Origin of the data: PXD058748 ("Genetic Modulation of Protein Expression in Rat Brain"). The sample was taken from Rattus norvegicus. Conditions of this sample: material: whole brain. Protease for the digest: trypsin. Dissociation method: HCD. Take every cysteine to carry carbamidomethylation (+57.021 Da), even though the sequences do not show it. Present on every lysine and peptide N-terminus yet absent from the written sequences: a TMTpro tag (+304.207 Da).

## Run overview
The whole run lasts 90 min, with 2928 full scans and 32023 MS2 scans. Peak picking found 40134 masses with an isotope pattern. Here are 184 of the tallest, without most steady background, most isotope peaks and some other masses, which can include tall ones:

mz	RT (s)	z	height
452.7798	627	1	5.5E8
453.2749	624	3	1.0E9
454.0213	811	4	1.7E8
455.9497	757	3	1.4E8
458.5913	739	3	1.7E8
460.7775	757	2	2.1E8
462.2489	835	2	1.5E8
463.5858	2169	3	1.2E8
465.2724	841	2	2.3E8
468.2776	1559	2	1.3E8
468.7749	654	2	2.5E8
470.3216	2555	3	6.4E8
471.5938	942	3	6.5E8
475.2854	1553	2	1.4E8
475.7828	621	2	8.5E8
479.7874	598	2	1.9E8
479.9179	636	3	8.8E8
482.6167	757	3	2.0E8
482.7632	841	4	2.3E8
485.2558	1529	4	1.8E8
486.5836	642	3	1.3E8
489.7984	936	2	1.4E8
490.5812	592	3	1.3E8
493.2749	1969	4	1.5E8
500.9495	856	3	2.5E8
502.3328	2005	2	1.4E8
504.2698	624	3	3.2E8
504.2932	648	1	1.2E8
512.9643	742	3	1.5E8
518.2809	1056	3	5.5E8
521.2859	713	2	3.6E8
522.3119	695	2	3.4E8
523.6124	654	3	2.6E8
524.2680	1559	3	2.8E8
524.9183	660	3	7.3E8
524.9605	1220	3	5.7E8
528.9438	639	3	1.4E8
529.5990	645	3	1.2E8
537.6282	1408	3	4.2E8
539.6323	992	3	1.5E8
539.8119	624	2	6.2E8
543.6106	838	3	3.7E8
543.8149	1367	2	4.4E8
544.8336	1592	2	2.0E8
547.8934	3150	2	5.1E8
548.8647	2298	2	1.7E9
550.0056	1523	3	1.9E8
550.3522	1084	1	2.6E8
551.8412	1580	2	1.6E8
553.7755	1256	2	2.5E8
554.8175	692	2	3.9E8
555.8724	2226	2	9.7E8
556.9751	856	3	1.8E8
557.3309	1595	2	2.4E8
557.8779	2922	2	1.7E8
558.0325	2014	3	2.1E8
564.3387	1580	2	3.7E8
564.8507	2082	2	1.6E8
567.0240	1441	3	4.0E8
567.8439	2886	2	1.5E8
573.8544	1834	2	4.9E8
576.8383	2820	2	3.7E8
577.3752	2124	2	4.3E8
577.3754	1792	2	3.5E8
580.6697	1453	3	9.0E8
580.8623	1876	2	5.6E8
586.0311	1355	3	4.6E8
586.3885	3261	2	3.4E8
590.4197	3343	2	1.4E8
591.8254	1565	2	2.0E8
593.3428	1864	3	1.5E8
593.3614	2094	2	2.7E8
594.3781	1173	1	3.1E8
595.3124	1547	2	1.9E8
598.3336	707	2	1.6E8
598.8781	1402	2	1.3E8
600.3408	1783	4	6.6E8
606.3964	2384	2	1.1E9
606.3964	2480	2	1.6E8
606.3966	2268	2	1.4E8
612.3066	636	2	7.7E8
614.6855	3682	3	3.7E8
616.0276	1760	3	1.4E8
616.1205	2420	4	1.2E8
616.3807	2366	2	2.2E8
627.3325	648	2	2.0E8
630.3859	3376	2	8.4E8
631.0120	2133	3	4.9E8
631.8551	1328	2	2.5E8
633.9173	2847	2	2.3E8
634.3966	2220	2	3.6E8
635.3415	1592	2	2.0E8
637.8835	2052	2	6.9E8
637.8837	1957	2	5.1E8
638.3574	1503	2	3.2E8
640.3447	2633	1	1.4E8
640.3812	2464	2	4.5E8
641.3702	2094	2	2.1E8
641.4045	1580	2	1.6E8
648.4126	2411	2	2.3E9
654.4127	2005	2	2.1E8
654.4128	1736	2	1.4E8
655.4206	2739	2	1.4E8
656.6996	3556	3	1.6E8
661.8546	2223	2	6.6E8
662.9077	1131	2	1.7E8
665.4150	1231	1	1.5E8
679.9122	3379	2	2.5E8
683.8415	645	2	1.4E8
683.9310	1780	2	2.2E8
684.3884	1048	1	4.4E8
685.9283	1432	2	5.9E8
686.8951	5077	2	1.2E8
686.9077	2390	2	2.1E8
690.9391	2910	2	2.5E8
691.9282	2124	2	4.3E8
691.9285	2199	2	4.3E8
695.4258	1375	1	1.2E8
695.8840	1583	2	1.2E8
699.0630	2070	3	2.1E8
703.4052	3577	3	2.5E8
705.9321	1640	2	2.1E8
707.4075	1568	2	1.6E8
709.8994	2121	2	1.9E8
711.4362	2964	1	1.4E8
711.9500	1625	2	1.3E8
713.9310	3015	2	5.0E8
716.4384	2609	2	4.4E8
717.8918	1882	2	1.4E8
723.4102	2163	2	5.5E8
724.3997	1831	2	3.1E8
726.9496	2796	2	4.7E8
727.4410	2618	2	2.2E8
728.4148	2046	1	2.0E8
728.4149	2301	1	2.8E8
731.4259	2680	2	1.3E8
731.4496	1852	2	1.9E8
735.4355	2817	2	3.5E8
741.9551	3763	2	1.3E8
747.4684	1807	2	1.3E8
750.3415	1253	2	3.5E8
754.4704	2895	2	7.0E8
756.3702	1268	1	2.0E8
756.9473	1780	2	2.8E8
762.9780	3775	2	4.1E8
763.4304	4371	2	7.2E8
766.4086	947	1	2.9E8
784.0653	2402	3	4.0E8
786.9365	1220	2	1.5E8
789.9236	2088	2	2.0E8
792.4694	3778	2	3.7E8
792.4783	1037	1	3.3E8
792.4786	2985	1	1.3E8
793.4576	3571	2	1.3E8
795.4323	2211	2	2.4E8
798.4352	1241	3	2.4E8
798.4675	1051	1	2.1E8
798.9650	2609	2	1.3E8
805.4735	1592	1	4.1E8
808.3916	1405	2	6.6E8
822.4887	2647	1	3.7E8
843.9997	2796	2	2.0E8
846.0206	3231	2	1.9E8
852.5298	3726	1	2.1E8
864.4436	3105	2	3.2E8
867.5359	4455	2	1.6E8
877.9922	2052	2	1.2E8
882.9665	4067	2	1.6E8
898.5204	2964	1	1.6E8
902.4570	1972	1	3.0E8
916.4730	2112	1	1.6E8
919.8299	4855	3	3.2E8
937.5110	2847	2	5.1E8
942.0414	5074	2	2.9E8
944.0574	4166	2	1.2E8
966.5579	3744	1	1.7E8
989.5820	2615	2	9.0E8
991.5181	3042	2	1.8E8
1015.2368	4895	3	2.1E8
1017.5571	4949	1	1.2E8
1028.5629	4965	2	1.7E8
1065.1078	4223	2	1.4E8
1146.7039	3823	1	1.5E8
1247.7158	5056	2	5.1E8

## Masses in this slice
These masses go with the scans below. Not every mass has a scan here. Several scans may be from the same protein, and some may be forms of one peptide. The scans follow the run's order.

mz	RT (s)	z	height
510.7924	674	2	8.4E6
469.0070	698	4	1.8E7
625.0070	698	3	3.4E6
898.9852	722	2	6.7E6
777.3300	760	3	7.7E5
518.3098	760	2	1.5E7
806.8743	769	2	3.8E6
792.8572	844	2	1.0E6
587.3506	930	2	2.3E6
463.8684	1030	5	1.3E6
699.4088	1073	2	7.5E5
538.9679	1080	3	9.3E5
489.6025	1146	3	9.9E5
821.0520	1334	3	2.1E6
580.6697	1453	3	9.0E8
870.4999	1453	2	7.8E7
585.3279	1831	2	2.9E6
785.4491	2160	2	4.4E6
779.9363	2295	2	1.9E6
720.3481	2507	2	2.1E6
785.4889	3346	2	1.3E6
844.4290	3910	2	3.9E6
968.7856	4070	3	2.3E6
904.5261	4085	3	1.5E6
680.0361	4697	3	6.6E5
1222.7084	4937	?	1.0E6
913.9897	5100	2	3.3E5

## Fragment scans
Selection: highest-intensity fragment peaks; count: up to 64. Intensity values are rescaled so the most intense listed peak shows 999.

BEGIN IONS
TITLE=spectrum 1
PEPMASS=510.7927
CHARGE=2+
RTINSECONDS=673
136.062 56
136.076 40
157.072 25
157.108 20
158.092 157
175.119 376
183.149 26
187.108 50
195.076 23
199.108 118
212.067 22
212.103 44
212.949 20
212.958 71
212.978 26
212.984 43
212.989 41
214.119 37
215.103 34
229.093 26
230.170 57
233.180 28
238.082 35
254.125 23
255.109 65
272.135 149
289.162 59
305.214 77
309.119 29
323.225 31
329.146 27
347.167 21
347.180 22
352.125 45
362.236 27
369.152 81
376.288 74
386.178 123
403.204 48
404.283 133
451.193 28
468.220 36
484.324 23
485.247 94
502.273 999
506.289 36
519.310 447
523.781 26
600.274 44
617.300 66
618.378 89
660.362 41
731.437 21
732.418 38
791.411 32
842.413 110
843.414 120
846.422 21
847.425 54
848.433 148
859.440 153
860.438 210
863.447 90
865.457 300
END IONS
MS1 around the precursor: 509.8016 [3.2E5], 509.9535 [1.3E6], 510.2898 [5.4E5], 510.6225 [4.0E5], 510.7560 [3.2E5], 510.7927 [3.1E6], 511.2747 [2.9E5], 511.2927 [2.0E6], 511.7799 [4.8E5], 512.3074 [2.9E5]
Peak identities:
175.119: y1 +R
403.204: y4 +GNG
502.273: y5 +V
617.300: y6 +D
404.283: b1 +V
519.310: b2 +D
618.378: b3 +V
157.108: y1-H2O
158.092: y1-NH3
386.178: y4-NH3
485.247: y5-NH3
600.274: y6-NH3
376.288: a1
187.108: internal-DV-CO
215.103: internal-DV
229.093: internal-GNG
305.214: intact tag
Match: VDVGNGR (very low) or VDVNGGR (very low) or VDVGGNR (very low)
Two adjacent residues could be the other way round.
Protein: Cystatin-A (Csta, P01039), if the peptide is right

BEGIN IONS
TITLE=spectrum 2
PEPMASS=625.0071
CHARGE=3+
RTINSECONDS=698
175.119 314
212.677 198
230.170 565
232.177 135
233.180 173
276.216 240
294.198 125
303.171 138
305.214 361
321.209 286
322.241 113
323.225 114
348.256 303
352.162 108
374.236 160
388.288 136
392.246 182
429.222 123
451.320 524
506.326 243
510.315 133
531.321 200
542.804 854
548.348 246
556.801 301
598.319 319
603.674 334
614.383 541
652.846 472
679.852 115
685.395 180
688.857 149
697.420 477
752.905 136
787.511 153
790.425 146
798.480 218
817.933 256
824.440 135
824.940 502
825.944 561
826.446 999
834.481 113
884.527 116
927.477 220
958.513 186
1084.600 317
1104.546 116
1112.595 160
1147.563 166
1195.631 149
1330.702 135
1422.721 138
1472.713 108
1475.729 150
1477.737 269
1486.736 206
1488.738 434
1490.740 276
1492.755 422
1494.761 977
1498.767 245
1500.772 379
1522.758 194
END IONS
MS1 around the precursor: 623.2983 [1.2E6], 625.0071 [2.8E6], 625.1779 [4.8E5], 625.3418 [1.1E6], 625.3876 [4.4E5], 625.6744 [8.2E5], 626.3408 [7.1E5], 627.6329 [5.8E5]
Peak identities:
451.320: y1 +K
614.383: y2 +Y
392.246: b1 +S
548.348: b2 +R
1112.595: b7
556.801: b7++
697.420: y3-CH4SO
834.481: y4-CH4SO
531.321: b2-NH3
685.395: b4-NH3
798.480: b5-NH3
958.513: b6-NH3
1195.631: b8-CH4SO
1084.600: a7
603.674: precursor-CH4SO+++
305.214: intact tag
Match: SRPGLCHM(+15.99)YK (high)
Protein: Myelin basic protein (Mbp, P02688)

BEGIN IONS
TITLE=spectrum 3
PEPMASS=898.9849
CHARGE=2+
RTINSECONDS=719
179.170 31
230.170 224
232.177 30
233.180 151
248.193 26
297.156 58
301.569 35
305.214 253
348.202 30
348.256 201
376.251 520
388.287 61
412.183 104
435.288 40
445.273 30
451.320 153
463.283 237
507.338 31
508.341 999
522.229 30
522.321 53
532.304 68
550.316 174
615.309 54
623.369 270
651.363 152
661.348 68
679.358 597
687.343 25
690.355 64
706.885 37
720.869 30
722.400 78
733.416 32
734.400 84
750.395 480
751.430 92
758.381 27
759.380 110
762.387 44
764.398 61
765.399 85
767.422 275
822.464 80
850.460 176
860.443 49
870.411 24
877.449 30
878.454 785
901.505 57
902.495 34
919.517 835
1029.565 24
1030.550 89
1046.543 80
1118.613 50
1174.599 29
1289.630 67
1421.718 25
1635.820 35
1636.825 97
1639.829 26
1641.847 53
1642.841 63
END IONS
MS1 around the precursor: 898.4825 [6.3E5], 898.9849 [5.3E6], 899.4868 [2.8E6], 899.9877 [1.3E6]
Peak identities:
451.320: y1 +K
508.341: y2 +G
623.369: y3 +D
751.430: y4 +Q
822.464: y5 +A
919.517: y6 +P
1118.613: y8 +AQ
1421.718: y11 +SSE
376.251: b1 +A
463.283: b2 +S
550.316: b3 +S
679.358: b4 +E
750.395: b5 +A
878.454: b6 +Q
1046.543: b8 +PA
1174.599: b9 +Q
1289.630: b10 +D
733.416: y4-H2O
734.400: y4-NH3
901.505: y6-H2O
902.495: y6-NH3
1029.565: y7-H2O
1030.550: y7-NH3
445.273: b2-H2O
532.304: b3-H2O
661.348: b4-H2O
860.443: b6-H2O
348.256: a1
435.288: a2
522.321: a3
651.363: a4
722.400: a5
850.460: a6
297.156: internal-AQP
412.183: internal-PAQD
305.214: intact tag
Match: ASSEAQPAQDGK (high)
Protein: Calcium/calmodulin-dependent protein kinase type IV (Camk4, P13234)

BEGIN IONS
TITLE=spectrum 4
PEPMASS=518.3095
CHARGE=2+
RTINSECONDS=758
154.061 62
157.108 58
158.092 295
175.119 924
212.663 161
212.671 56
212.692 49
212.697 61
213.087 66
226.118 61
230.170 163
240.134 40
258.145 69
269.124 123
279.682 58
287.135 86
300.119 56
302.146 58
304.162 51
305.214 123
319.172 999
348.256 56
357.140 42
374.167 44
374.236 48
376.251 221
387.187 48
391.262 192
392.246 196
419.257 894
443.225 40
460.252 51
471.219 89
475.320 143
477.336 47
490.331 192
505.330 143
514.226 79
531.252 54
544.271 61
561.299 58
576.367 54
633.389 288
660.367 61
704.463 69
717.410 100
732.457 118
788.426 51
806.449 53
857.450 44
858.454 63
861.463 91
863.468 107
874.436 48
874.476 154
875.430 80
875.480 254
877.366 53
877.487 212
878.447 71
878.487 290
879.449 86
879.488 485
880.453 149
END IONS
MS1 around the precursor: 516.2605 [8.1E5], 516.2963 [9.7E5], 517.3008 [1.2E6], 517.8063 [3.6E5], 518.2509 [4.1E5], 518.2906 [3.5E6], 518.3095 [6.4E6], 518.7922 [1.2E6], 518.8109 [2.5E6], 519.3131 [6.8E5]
Peak identities:
175.119: y1 +R
304.162: y2 +E
460.252: y4 +GV
561.299: y5 +T
660.367: y6 +V
376.251: b1 +A
475.320: b2 +V
576.367: b3 +T
633.389: b4 +G
732.457: b5 +V
157.108: y1-H2O
158.092: y1-NH3
287.135: y2-NH3
443.225: y4-NH3
544.271: y5-NH3
348.256: a1
704.463: a5
240.134: internal-VTG-H2O
258.145: internal-VTG
387.187: internal-TGVE
305.214: intact tag
Match: AVTGVER (high)
Protein: Gamma-aminobutyric acid receptor subunit beta-3 (Gabrb3, P63079)

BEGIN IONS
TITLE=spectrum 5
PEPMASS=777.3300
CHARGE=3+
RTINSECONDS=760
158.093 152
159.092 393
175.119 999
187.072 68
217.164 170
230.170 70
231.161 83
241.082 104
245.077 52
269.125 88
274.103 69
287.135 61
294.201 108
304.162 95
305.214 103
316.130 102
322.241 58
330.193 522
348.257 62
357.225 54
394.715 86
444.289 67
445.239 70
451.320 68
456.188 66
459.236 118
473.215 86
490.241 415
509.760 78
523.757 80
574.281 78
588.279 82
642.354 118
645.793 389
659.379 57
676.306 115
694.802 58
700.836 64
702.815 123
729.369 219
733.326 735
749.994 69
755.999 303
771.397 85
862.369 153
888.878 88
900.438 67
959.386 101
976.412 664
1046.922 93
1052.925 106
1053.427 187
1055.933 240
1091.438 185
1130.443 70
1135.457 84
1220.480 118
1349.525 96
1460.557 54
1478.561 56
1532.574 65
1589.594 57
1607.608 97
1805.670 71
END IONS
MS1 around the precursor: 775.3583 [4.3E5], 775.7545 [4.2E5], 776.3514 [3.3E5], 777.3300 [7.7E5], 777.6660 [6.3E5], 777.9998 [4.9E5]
Peak identities:
175.119: y1 +R
304.162: y2 +E
490.241: y3 +W
676.306: y5 +GE
733.326: y6 +G
862.369: y7 +E
976.412: y8 +N
1091.438: y9 +D
1220.480: y10 +E
1349.525: y11 +E
1478.561: y12 +E
1607.608: y13 +E
231.161: b1++ +R
158.093: y1-NH3
287.135: y2-NH3
473.215: y3-NH3
959.386: y8-NH3
1460.557: y12-H2O
1589.594: y13-H2O
1805.670: y15-CH4SO
659.379: b3-CH4SO
755.999: precursor-CH4SO+++
187.072: internal-EG
245.077: internal-DE
316.130: internal-EW
159.092: immonium W
305.214: intact tag
Match: RM(+15.99)DEEEEDNEGGEWER (high)
Protein: Eukaryotic translation initiation factor 3 subunit C (Eif3c, B5DFC8)

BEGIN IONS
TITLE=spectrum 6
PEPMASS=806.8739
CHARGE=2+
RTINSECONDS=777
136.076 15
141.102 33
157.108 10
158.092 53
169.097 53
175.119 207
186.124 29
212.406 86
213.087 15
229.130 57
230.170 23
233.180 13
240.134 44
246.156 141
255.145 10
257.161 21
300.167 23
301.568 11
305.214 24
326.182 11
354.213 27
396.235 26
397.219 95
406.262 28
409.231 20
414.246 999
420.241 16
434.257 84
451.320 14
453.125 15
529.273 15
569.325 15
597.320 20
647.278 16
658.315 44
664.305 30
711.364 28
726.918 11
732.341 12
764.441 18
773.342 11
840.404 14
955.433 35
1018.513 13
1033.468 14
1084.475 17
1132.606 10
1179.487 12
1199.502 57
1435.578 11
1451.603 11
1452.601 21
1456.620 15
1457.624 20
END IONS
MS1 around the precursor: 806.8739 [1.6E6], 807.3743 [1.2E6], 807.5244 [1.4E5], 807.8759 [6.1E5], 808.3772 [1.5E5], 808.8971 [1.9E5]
Peak identities:
175.119: y1 +R
246.156: y2 +A
414.246: y4 +PA
529.273: y5 +D
658.315: y6 +E
773.342: y7 +D
1179.487: y10 +YNE
434.257: b1 +E
597.320: b2 +Y
711.364: b3 +N
840.404: b4 +E
955.433: b5 +D
1084.475: b6 +E
1199.502: b7 +D
157.108: y1-H2O
158.092: y1-NH3
229.130: y2-NH3
300.167: y3-NH3
396.235: y4-H2O
397.219: y4-NH3
406.262: a1
569.325: a2
141.102: internal-PA-CO
169.097: internal-PA
213.087: internal-DP
240.134: internal-PAA
136.076: immonium Y
305.214: intact tag
Match: EYNEDEDPAAR (high)
Protein: Protein Red (Ik, Q66HG8)

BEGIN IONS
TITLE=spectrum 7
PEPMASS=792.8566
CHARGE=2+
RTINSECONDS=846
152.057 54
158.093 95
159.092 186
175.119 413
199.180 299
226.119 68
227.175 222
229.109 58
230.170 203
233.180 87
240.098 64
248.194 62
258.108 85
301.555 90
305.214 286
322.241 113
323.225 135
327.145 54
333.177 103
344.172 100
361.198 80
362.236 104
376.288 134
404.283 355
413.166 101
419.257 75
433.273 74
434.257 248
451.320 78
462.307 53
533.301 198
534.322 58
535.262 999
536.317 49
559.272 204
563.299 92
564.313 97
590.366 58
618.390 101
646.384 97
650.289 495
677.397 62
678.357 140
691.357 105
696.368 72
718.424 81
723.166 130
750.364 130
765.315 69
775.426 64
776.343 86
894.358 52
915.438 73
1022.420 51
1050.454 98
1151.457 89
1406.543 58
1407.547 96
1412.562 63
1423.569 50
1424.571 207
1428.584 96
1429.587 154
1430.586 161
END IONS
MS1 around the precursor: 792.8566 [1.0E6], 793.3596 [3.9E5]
Peak identities:
175.119: y1 +R
361.198: y2 +W
535.262: y4 +SS
650.289: y5 +D
765.315: y6 +D
894.358: y7 +E
1022.420: y8 +Q
1151.457: y9 +E
434.257: b1 +E
563.299: b2 +E
691.357: b3 +Q
1050.454: b6 +EDD
158.093: y1-NH3
344.172: y2-NH3
159.092: immonium W
305.214: intact tag
Match: EEQEDDSSWR (high)
Protein: GRB10 interacting GYF protein 1 (Gigyf1, A0ABK0LD97)

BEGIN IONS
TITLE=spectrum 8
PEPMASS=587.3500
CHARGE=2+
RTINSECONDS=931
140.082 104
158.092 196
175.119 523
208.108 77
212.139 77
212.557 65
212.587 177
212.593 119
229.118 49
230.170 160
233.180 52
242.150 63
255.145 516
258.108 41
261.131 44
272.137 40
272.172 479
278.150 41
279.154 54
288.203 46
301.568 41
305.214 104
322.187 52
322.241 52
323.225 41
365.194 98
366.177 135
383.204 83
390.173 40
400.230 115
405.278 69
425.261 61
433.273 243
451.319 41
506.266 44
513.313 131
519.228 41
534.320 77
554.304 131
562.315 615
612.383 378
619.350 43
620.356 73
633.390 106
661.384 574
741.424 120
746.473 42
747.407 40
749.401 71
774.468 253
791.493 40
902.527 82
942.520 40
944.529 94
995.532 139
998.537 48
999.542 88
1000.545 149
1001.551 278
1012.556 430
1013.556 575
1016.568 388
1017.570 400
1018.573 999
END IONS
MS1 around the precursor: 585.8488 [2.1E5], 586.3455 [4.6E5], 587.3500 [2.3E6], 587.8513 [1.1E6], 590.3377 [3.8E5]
Peak identities:
175.119: y1 +R
272.172: y2 +P
400.230: y3 +Q
513.313: y4 +I
612.383: y5 +V
741.424: y6 +E
433.273: b1 +Q
562.315: b2 +E
661.384: b3 +V
774.468: b4 +I
902.527: b5 +Q
158.092: y1-NH3
255.145: y2-NH3
383.204: y3-NH3
405.278: a1
534.320: a2
633.390: a3
746.473: a4
229.118: internal-EV
242.150: internal-IQ
305.214: intact tag
Match: QEVIQPR (high)
Protein: Trimethyllysine dioxygenase, mitochondrial (Tmlhe, Q91ZW6)

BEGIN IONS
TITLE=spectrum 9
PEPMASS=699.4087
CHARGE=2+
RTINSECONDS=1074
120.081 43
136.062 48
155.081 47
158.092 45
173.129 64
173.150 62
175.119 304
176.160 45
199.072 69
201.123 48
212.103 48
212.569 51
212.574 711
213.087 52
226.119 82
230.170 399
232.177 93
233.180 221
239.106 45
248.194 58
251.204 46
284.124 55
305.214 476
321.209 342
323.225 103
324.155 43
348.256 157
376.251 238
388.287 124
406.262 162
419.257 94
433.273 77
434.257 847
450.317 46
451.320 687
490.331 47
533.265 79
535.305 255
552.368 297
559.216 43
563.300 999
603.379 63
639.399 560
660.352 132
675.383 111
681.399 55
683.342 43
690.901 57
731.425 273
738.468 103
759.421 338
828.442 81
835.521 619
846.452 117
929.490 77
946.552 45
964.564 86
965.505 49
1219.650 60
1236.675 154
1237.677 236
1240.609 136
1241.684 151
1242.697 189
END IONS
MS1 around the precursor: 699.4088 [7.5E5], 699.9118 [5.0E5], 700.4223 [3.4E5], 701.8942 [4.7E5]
Peak identities:
451.320: y1 +K
552.368: y2 +T
639.399: y3 +S
738.468: y4 +V
835.521: y5 +P
964.564: y6 +E
434.257: b1 +E
563.300: b2 +E
660.352: b3 +P
759.421: b4 +V
846.452: b5 +S
946.552: y6-H2O
828.442: b5-H2O
929.490: b6-H2O
406.262: a1
535.305: a2
731.425: a4
690.901: precursor-NH3++
305.214: intact tag
Match: EEPVSTK (high)
Protein: Cyclin-dependent kinase 13 (Cdk13, A0A8I6AEX0)

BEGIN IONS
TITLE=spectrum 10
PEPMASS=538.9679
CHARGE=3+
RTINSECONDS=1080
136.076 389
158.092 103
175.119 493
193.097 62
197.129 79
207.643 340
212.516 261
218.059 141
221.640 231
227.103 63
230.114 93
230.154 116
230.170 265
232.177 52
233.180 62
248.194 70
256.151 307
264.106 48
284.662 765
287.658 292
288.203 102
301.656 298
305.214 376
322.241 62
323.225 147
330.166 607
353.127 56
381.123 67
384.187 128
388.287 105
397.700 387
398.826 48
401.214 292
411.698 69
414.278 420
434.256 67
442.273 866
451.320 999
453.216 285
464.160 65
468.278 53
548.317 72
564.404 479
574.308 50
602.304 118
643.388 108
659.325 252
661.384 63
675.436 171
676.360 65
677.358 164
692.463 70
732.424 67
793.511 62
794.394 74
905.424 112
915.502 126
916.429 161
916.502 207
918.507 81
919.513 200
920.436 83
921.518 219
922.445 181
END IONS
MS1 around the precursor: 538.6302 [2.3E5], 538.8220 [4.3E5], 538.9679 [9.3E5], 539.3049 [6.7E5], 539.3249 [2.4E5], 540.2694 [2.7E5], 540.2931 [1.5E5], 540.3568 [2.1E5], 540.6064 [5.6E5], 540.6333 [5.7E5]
Peak identities:
451.320: y1 +K
564.404: y2 +L
692.463: y3 +Q
793.511: y4 +T
442.273: b1 +H
221.640: b1++
602.304: b2 +C
301.656: b2++
659.325: b3 +G
330.166: b3++
411.698: b4++ +Y
675.436: y3-NH3
905.424: b5-H2O
453.216: b5-H2O++
414.278: a1
574.308: a2
218.059: internal-CG
230.114: internal-TQ
381.123: internal-CGY
136.076: immonium Y
305.214: intact tag
Match: HCGYTQLK (high)
Protein: Ubiquitin carboxyl-terminal hydrolase 54 (Usp54, Q6IE24)

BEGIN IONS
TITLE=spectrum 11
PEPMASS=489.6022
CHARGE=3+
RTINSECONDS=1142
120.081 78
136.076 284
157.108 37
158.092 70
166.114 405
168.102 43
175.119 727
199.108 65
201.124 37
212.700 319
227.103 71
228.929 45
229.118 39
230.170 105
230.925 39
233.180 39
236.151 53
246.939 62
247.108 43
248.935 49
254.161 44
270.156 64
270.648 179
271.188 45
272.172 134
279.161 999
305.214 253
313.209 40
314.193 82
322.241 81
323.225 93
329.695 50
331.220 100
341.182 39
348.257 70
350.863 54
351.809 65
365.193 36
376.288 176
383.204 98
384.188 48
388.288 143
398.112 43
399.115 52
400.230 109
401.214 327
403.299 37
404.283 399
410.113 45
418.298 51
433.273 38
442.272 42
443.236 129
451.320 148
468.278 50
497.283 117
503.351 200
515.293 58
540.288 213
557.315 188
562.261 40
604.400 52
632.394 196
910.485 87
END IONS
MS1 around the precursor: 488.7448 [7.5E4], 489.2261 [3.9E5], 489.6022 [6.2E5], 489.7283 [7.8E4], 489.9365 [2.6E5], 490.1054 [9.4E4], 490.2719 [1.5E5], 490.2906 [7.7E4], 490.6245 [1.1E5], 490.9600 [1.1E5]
Peak identities:
175.119: y1 +R
331.220: y2 +R
166.114: y2++
557.315: y4 +PE
279.161: y4++
404.283: b1 +V
503.351: b2 +V
632.394: b3 +E
910.485: b5 +YD
157.108: y1-H2O
158.092: y1-NH3
313.209: y2-H2O
314.193: y2-NH3
443.236: y3-NH3
540.288: y4-NH3
270.156: y4-H2O++
270.648: y4-NH3++
376.288: a1
604.400: a3
199.108: internal-PE-CO
201.124: internal-VE-CO
227.103: internal-PE
229.118: internal-VE
365.193: internal-PER-H2O
383.204: internal-PER
136.076: immonium Y
305.214: intact tag
Match: VVEYDPERR (high)
Protein: H/ACA ribonucleoprotein complex subunit DKC1 (Dkc1, P40615)

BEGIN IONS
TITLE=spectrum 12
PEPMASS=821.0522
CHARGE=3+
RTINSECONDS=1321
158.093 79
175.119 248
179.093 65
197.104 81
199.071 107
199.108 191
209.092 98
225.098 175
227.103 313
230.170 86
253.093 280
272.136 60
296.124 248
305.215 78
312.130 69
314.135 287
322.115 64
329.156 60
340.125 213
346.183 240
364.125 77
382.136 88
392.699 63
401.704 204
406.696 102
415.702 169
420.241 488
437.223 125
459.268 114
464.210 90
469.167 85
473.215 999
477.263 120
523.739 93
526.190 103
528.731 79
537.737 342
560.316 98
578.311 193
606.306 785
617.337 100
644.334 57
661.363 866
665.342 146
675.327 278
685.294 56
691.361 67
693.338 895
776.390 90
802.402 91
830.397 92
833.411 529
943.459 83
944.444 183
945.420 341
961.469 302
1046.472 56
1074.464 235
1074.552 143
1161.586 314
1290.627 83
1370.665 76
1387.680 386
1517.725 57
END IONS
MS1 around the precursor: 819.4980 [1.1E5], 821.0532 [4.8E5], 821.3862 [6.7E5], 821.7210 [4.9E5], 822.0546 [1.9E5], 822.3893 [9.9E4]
Peak identities:
175.119: y1 +R
346.183: y3 +GN
459.268: y4 +L
560.316: y5 +T
661.363: y6 +T
776.390: y7 +D
833.411: y8 +G
961.469: y9 +Q
1074.552: y10 +L
1161.586: y11 +S
1290.627: y12 +E
1387.680: y13 +P
420.241: b1 +D
477.263: b2 +G
606.306: b3 +E
693.338: b4 +S
830.397: b5 +H
415.702: b5++
945.420: b6 +D
473.215: b6++
1074.464: b7 +E
537.737: b7++
158.093: y1-NH3
272.136: y2-NH3
329.156: y3-NH3
644.334: y6-NH3
943.459: y9-H2O
944.444: y9-NH3
1370.665: y13-NH3
675.327: b4-H2O
406.696: b5-H2O++
464.210: b6-H2O++
528.731: b7-H2O++
685.294: b10-H2O++
578.311: a3
665.342: a4
802.402: a5
1046.472: a7
197.104: internal-SH-CO
199.108: internal-EP-CO
209.092: internal-EP-H2O
225.098: internal-SH
227.103: internal-EP
253.093: internal-HD
296.124: internal-PES-H2O
314.135: internal-PES
322.115: internal-SHD-H2O
340.125: internal-SHD
364.125: internal-HDE-H2O
382.136: internal-HDE
469.167: internal-ESHD
305.215: intact tag
Match: DGESHDEPESLQGDTTLGNR (high)
Protein: Cell division cycle and apoptosis regulator protein 1 (Ccar1, D4A2P1)

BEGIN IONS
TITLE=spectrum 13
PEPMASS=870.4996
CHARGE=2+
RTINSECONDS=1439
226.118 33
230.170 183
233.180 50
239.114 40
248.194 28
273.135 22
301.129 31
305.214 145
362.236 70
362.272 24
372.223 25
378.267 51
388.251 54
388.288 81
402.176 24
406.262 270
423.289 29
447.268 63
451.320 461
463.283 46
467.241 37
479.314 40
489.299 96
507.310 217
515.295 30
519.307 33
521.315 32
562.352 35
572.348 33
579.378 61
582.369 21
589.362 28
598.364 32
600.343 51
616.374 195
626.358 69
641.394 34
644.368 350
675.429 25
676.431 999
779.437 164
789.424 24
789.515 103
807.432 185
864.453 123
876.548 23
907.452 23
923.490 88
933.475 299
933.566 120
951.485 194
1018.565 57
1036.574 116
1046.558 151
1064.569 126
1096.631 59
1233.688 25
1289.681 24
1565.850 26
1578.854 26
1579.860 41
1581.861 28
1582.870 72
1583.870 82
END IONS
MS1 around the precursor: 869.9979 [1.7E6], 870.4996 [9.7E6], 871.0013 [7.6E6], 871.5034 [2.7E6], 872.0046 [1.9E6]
Peak identities:
451.320: y1 +K
579.378: y2 +Q
676.431: y3 +P
789.515: y4 +L
876.548: y5 +S
933.566: y6 +G
1096.631: y7 +Y
1233.688: y8 +H
406.262: b1 +T
507.310: b2 +T
644.368: b3 +H
807.432: b4 +Y
864.453: b5 +G
951.485: b6 +S
1064.569: b7 +L
1289.681: b9 +PQ
562.352: y2-NH3
489.299: b2-H2O
626.358: b3-H2O
789.424: b4-H2O
933.475: b6-H2O
467.241: b6-H2O++
1046.558: b7-H2O
378.267: a1
479.314: a2
616.374: a3
779.437: a4
923.490: a6
1036.574: a7
226.118: internal-PQ
239.114: internal-TH
273.135: internal-HY-CO
301.129: internal-HY
402.176: internal-THY
305.214: intact tag
Match: TTHYGSLPQK (high)
Protein: Myelin basic protein (Mbp, P02688)

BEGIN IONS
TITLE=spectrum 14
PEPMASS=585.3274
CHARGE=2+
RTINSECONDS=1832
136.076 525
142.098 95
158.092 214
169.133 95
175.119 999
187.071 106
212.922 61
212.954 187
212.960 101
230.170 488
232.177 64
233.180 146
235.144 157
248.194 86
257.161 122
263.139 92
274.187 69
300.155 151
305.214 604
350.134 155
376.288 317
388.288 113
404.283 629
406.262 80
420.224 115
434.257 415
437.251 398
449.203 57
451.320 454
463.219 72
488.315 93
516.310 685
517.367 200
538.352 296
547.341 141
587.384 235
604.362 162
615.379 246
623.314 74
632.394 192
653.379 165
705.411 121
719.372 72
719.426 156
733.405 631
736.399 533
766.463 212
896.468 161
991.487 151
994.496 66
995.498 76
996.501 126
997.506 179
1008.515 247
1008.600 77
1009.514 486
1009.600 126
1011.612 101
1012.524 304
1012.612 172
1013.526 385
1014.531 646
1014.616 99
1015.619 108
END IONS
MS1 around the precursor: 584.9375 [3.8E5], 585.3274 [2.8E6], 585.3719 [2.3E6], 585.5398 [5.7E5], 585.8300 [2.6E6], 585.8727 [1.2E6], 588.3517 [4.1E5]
Peak identities:
175.119: y1 +R
274.187: y2 +V
437.251: y3 +Y
623.314: y5 +GE
736.399: y6 +I
434.257: b1 +E
547.341: b2 +I
604.362: b3 +G
733.405: b4 +E
896.468: b5 +Y
158.092: y1-NH3
257.161: y2-NH3
420.224: y3-NH3
719.372: y6-NH3
406.262: a1
705.411: a4
300.155: internal-IGE
350.134: internal-GEY
449.203: internal-GEYV
463.219: internal-IGEY
136.076: immonium Y
305.214: intact tag
Match: EIGEYVR (high)
Protein: H/ACA ribonucleoprotein complex subunit DKC1 (Dkc1, P40615)

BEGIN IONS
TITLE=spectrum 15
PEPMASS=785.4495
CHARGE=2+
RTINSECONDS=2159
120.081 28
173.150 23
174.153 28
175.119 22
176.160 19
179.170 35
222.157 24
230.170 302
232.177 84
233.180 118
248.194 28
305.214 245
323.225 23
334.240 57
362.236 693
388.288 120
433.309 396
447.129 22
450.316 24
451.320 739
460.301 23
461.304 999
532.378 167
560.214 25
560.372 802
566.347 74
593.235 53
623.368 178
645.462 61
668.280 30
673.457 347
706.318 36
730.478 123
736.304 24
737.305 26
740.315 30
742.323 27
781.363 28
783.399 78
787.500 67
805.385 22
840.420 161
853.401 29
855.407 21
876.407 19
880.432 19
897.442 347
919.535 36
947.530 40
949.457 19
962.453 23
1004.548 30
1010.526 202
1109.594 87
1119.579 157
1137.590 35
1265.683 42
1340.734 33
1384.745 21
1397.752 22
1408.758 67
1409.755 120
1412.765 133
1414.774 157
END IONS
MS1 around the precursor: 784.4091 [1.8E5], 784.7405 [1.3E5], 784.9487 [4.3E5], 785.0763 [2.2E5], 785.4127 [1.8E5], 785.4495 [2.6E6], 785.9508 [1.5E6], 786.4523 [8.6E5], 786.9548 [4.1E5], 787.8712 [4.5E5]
Peak identities:
451.320: y1 +K
566.347: y2 +D
623.368: y3 +G
783.399: y4 +C
840.420: y5 +G
897.442: y6 +G
1010.526: y7 +L
1109.594: y8 +V
362.236: b1 +G
461.304: b2 +V
560.372: b3 +V
673.457: b4 +L
730.478: b5 +G
787.500: b6 +G
947.530: b7 +C
1004.548: b8 +G
1119.579: b9 +D
334.240: a1
433.309: a2
532.378: a3
645.462: a4
919.535: a7
305.214: intact tag
Match: GVVLGGCGDK (high)
Protein: 4-aminobutyrate aminotransferase, mitochondrial (Abat, P50554)

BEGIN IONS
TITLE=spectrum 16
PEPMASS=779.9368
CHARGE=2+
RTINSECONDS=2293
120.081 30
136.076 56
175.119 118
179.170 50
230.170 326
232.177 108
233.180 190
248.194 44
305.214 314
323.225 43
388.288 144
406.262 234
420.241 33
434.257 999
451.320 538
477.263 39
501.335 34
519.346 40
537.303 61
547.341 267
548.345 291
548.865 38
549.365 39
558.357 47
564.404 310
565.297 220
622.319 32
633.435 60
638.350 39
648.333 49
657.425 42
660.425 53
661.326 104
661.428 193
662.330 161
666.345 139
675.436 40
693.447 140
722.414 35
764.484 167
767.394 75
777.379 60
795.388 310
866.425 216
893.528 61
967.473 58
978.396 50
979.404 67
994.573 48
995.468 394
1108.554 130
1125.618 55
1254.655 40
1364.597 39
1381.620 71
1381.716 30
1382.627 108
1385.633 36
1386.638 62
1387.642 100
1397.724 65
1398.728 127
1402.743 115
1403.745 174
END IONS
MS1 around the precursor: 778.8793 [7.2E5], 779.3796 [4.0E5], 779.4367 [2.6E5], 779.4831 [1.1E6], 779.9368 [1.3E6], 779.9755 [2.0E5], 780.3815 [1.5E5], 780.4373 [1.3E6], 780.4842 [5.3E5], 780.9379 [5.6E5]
Peak identities:
451.320: y1 +K
564.404: y2 +L
693.447: y3 +E
764.484: y4 +A
893.528: y5 +E
994.573: y6 +T
1125.618: y7 +M
434.257: b1 +E
565.297: b2 +M
666.345: b3 +T
795.388: b4 +E
866.425: b5 +A
995.468: b6 +E
1108.554: b7 +L
675.436: y3-H2O
648.333: b3-H2O
777.379: b4-H2O
406.262: a1
537.303: a2
638.350: a3
767.394: a4
967.473: a6
305.214: intact tag
Match: EMTEAELK (high)
Protein: D-aspartate oxidase (Ddo, D3ZDM7)

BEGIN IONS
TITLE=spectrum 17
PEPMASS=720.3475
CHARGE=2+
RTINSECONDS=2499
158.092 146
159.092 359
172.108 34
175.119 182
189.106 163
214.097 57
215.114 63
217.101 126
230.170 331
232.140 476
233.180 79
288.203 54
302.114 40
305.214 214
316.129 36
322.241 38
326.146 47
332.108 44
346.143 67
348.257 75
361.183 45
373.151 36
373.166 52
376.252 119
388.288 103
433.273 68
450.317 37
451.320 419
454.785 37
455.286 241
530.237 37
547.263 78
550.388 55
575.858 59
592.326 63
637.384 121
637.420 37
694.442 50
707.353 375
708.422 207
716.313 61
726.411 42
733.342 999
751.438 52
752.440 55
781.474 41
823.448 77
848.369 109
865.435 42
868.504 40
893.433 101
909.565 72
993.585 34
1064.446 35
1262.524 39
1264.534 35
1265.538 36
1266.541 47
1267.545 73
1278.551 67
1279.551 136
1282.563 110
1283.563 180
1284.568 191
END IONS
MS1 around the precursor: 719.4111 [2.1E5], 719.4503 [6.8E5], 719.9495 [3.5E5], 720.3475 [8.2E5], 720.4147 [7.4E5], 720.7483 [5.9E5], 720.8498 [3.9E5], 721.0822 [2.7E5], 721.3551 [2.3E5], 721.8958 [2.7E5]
Peak identities:
175.119: y1 +R
232.140: y2 +G
361.183: y3 +E
547.263: y4 +W
733.342: y5 +W
848.369: y6 +D
1064.446: y8 +SE
376.252: b1 +A
592.326: b3 +SE
707.353: b4 +D
893.433: b5 +W
158.092: y1-NH3
215.114: y2-NH3
530.237: y4-NH3
716.313: y5-NH3
348.257: a1
865.435: a5
302.114: internal-DW
316.129: internal-WE
332.108: internal-SED
373.151: internal-WEG
373.166: internal-WW
159.092: immonium W
305.214: intact tag
Match: ASEDWWEGR (high)
Protein: SLIT-ROBO Rho GTPase activating protein 3 (Srgap3, A0A8I6GHT9)

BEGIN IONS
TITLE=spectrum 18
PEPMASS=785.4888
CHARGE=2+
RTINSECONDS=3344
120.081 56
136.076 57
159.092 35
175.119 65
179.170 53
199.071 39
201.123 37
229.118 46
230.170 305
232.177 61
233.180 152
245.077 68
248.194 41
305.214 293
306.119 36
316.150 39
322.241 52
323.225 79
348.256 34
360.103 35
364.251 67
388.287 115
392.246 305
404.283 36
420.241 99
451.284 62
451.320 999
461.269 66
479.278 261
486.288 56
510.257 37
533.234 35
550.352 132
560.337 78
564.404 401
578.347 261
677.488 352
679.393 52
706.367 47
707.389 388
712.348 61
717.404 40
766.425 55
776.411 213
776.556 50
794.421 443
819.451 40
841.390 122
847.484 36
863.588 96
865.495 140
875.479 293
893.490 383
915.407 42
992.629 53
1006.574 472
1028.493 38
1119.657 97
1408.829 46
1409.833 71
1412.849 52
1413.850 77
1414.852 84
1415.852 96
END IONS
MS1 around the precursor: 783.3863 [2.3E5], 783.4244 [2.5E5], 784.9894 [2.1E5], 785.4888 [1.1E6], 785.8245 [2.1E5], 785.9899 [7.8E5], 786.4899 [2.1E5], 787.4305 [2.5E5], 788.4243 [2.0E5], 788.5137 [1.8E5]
Peak identities:
451.320: y1 +K
564.404: y2 +I
677.488: y3 +L
776.556: y4 +V
863.588: y5 +S
992.629: y6 +E
392.246: b1 +S
479.278: b2 +S
578.347: b3 +V
707.389: b4 +E
794.421: b5 +S
893.490: b6 +V
1006.574: b7 +L
1119.657: b8 +I
461.269: b2-H2O
560.337: b3-H2O
776.411: b5-H2O
875.479: b6-H2O
364.251: a1
451.284: a2
550.352: a3
679.393: a4
766.425: a5
865.495: a6
201.123: internal-VE-CO
229.118: internal-VE
316.150: internal-SVE
305.214: intact tag
Match: SSVESVLIK (high)
Protein: SMCR8-C9orf72 complex subunit (Smcr8, D3ZJR6)

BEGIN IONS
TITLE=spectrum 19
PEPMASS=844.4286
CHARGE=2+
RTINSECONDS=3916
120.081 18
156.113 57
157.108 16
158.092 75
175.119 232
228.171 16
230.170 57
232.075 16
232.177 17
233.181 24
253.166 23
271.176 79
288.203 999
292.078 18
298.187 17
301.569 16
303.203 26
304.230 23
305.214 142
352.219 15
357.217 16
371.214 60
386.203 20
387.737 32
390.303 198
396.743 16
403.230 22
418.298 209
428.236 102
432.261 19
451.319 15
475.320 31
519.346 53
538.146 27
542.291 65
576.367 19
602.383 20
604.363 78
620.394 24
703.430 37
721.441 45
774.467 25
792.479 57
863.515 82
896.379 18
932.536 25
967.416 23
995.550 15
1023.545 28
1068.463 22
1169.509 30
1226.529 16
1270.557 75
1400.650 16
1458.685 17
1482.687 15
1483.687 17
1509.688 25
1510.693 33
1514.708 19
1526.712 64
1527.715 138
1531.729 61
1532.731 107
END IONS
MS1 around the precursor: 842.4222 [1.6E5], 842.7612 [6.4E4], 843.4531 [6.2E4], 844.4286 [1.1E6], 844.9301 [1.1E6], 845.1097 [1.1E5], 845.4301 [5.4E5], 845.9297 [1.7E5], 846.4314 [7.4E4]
Peak identities:
175.119: y1 +R
288.203: y2 +L
403.230: y3 +D
896.379: y7
967.416: y8 +A
1068.463: y9 +T
1169.509: y10 +T
1270.557: y11 +T
418.298: b1 +I
519.346: b2 +T
620.394: b3 +T
721.441: b4 +T
792.479: b5 +A
863.515: b6 +A
1023.545: b7 +C
1400.650: b10 +MMD
157.108: y1-H2O
158.092: y1-NH3
271.176: y2-NH3
386.203: y3-NH3
602.383: b3-H2O
703.430: b4-H2O
774.467: b5-H2O
390.303: a1
995.550: a7
232.075: internal-AC
292.078: internal-CM
538.146: internal-CMMD
305.214: intact tag
Match: ITTTAACMMDLR (high)
Protein: Gamma-aminobutyric acid receptor subunit beta-3 (Gabrb3, P63079) (or a close relative)

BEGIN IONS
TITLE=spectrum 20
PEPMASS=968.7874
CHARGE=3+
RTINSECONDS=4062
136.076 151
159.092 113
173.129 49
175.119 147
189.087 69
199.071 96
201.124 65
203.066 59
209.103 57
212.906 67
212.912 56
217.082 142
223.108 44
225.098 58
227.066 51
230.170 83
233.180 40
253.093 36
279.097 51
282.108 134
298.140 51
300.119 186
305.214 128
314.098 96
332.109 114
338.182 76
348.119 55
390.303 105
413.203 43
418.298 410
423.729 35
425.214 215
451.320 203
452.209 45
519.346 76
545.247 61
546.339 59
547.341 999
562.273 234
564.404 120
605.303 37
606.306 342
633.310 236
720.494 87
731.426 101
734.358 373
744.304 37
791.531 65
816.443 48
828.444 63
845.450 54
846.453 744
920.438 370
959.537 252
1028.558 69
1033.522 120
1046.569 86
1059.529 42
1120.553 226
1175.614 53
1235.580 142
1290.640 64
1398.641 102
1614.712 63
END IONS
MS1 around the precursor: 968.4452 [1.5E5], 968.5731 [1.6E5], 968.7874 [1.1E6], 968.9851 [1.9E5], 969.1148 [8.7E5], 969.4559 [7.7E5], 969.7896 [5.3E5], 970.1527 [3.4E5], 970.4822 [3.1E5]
Peak identities:
175.119: y1 +R
338.182: y2 +Y
425.214: y3 +S
562.273: y4 +H
633.310: y5 +A
734.358: y6 +T
920.438: y7 +W
1033.522: y8 +L
1120.553: y9 +S
1235.580: y10 +D
1398.641: y11 +Y
1614.712: y13 +SE
418.298: b1 +L
547.341: b2 +E
731.426: b4 +PS
846.453: b5 +D
959.537: b6 +L
1046.569: b7 +S
1175.614: b8 +E
1290.640: b9 +D
545.247: y4-NH3
452.209: y7-NH3++
828.444: b5-H2O
1028.558: b7-H2O
390.303: a1
519.346: a2
173.129: internal-LS-CO
189.087: internal-SE-CO
199.071: internal-SE-H2O
201.124: internal-LS
203.066: internal-SD
209.103: internal-AH
217.082: internal-SE
225.098: internal-HS
279.097: internal-YD
282.108: internal-PSD-H2O
300.119: internal-PSD
314.098: internal-SED-H2O
332.109: internal-SED
413.203: internal-PSDL
136.076: immonium Y
159.092: immonium W
305.214: intact tag
Match: LEPSDLSEDSEYDSLWTAHSYR (high)
Protein: Rho guanine nucleotide exchange factor 7 (Arhgef7, A0A8I6AP31)

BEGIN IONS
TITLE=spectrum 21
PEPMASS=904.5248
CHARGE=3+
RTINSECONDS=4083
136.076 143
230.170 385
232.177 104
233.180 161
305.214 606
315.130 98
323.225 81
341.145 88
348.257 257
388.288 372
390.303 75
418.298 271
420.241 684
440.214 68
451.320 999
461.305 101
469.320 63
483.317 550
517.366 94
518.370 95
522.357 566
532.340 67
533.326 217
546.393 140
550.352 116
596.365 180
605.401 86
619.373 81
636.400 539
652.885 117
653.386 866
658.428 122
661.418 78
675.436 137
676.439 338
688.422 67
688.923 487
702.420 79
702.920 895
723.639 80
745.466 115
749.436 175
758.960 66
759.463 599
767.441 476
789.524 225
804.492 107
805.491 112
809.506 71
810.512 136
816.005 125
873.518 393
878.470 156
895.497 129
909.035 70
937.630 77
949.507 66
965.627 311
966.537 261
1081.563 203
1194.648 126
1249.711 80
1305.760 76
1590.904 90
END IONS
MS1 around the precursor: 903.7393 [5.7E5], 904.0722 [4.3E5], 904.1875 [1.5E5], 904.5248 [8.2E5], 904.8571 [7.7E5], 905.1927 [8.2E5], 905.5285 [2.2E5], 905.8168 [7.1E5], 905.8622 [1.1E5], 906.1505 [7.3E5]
Peak identities:
451.320: y1 +K
522.357: y2 +A
636.400: y3 +N
767.441: y4 +M
895.497: y5 +Q
966.537: y6 +A
1081.563: y7 +D
1194.648: y8 +L
420.241: b1 +D
533.326: b2 +L
965.627: b3 +K
483.317: b3++
596.365: b5++ +PE
1305.760: b6 +N
653.386: b6++
702.920: b7++ +V
759.463: b8++ +L
816.005: b9++ +L
873.518: b10++ +D
909.035: b11++ +A
619.373: y3-NH3
878.470: y5-NH3
949.507: y6-NH3
937.630: a3
315.130: internal-DAQ
341.145: internal-PEN
440.214: internal-PENV
546.393: internal-LK
305.214: intact tag
Match: DLKPENVLLDAQMNAK (high)
Protein: 5'-AMP-activated protein kinase catalytic subunit alpha-2 (Prkaa2, Q09137)

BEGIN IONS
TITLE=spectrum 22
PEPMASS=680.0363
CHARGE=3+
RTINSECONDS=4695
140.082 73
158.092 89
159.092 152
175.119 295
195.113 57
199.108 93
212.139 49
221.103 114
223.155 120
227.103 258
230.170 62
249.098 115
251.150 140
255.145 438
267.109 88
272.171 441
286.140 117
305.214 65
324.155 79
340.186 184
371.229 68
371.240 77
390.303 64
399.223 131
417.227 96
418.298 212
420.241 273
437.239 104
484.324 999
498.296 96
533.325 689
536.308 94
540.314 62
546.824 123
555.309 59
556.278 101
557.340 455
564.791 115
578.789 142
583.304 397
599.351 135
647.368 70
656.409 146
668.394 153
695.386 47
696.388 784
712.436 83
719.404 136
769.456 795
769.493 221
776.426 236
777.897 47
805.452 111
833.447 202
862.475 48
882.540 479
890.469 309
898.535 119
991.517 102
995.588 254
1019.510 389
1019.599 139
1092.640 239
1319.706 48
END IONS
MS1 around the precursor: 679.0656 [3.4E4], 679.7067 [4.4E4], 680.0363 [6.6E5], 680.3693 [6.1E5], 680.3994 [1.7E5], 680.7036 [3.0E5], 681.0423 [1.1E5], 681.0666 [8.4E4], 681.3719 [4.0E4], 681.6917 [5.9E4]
Peak identities:
175.119: y1 +R
272.171: y2 +P
371.240: y3 +V
484.324: y4 +L
599.351: y5 +D
712.436: y6 +L
769.456: y7 +G
882.540: y8 +L
1019.599: y9 +H
1319.706: y12 +GNE
418.298: b1 +L
533.325: b2 +D
719.404: b3 +W
776.426: b4 +G
890.469: b5 +N
1019.510: b6 +E
578.789: b7++ +H
777.897: b11++
158.092: y1-NH3
255.145: y2-NH3
390.303: a1
862.475: a5
991.517: a6
223.155: internal-HL-CO
249.098: internal-EH-H2O
251.150: internal-HL
267.109: internal-EH
286.140: internal-GLD
399.223: internal-LGLD
159.092: immonium W
305.214: intact tag
Match: LDWGNEHLGLDLVPR (fairly high)
Protein: Dedicator of cyto-kinesis 3 (Dock3, F1M4N6)
Likely also present: DYLHLPPEIVPATLR [z=3] - y5 557.340, b2 583.304, y6 656.409, b3 696.388, y7 769.493, b4 833.447, y8 898.535, y9 995.588, y10 1092.640

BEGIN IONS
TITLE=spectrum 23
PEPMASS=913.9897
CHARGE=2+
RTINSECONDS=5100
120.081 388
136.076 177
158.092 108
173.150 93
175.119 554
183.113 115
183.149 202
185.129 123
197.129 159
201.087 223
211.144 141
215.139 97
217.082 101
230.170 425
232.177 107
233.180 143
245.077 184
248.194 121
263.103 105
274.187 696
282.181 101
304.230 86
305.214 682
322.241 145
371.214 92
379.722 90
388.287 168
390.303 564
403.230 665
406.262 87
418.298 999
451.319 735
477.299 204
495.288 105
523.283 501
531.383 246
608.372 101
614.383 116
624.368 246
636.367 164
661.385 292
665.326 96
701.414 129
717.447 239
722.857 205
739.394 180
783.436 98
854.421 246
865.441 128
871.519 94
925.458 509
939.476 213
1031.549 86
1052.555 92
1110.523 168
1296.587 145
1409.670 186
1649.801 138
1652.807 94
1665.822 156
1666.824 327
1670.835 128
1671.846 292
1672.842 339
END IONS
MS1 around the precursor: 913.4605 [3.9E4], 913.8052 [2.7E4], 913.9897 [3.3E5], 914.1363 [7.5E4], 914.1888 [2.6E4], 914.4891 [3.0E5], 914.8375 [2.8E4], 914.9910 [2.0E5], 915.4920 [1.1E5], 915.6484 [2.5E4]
Peak identities:
175.119: y1 +R
274.187: y2 +V
403.230: y3 +E
665.326: y5 +FD
865.441: y7 +SL
1110.523: y9 +MN
1296.587: y11 +GE
1409.670: y12 +I
418.298: b1 +L
531.383: b2 +I
717.447: b4 +GE
158.092: y1-NH3
1031.549: b7-H2O
390.303: a1
120.081: immonium F
305.214: intact tag
Match: LIGEMNSLFDEVR (high)
Protein: Syntaxin-18 (Stx18, Q68FW4)

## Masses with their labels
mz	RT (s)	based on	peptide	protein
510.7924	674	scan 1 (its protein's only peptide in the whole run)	VDVGNGR (only a guess)	Csta, if the peptide is right (rests on one peptide)
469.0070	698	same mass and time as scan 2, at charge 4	SRPGLCHM(+15.99)YK	Mbp
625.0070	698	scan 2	SRPGLCHM(+15.99)YK	Mbp
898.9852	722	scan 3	ASSEAQPAQDGK	Camk4
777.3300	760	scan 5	RM(+15.99)DEEEEDNEGGEWER	Eif3c
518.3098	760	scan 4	AVTGVER	Gabrb3
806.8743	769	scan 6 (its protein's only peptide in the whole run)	EYNEDEDPAAR	Ik (rests on one peptide)
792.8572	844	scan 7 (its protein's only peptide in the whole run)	EEQEDDSSWR	Gigyf1 (rests on one peptide)
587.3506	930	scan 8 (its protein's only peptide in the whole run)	QEVIQPR	Tmlhe (rests on one peptide)
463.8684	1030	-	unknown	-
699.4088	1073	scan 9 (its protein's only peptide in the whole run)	EEPVSTK	Cdk13 (rests on one peptide)
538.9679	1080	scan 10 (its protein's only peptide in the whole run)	HCGYTQLK	Usp54 (rests on one peptide)
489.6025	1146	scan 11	VVEYDPERR	Dkc1
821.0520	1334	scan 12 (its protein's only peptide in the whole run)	DGESHDEPESLQGDTTLGNR	Ccar1 (rests on one peptide)
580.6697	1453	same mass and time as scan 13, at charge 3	TTHYGSLPQK	Mbp
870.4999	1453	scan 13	TTHYGSLPQK	Mbp
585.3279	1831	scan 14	EIGEYVR	Dkc1
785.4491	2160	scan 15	GVVLGGCGDK	Abat
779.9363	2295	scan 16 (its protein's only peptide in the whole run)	EMTEAELK	Ddo (rests on one peptide)
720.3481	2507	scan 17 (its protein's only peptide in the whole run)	ASEDWWEGR	Srgap3 (rests on one peptide)
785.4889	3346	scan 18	SSVESVLIK	Smcr8
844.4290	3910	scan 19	ITTTAACMMDLR	Gabrb3 (or a close relative)
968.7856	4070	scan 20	LEPSDLSEDSEYDSLWTAHSYR	Arhgef7
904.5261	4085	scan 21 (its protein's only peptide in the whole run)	DLKPENVLLDAQMNAK	Prkaa2 (rests on one peptide)
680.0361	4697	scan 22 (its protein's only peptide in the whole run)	LDWGNEHLGLDLVPR	Dock3 (rests on one peptide)
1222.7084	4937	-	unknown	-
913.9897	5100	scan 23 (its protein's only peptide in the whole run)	LIGEMNSLFDEVR	Stx18 (rests on one peptide)

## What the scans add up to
- Scans 2 and 13: 2 peptides of Myelin basic protein (Mbp, P02688). These scans cover residues 76-85 and 91-100 of its 195 residues.
- Scans 4 and 19: 2 peptides of Gamma-aminobutyric acid receptor subunit beta-3 (Gabrb3, P63079). These scans cover residues 155-166 and 199-205 of its 473 residues. 1 of the peptides could also come from a close relative.
- Scans 11 and 14: 2 peptides of H/ACA ribonucleoprotein complex subunit DKC1 (Dkc1, P40615). These scans cover residues 83-89 and 205-213 of its 509 residues.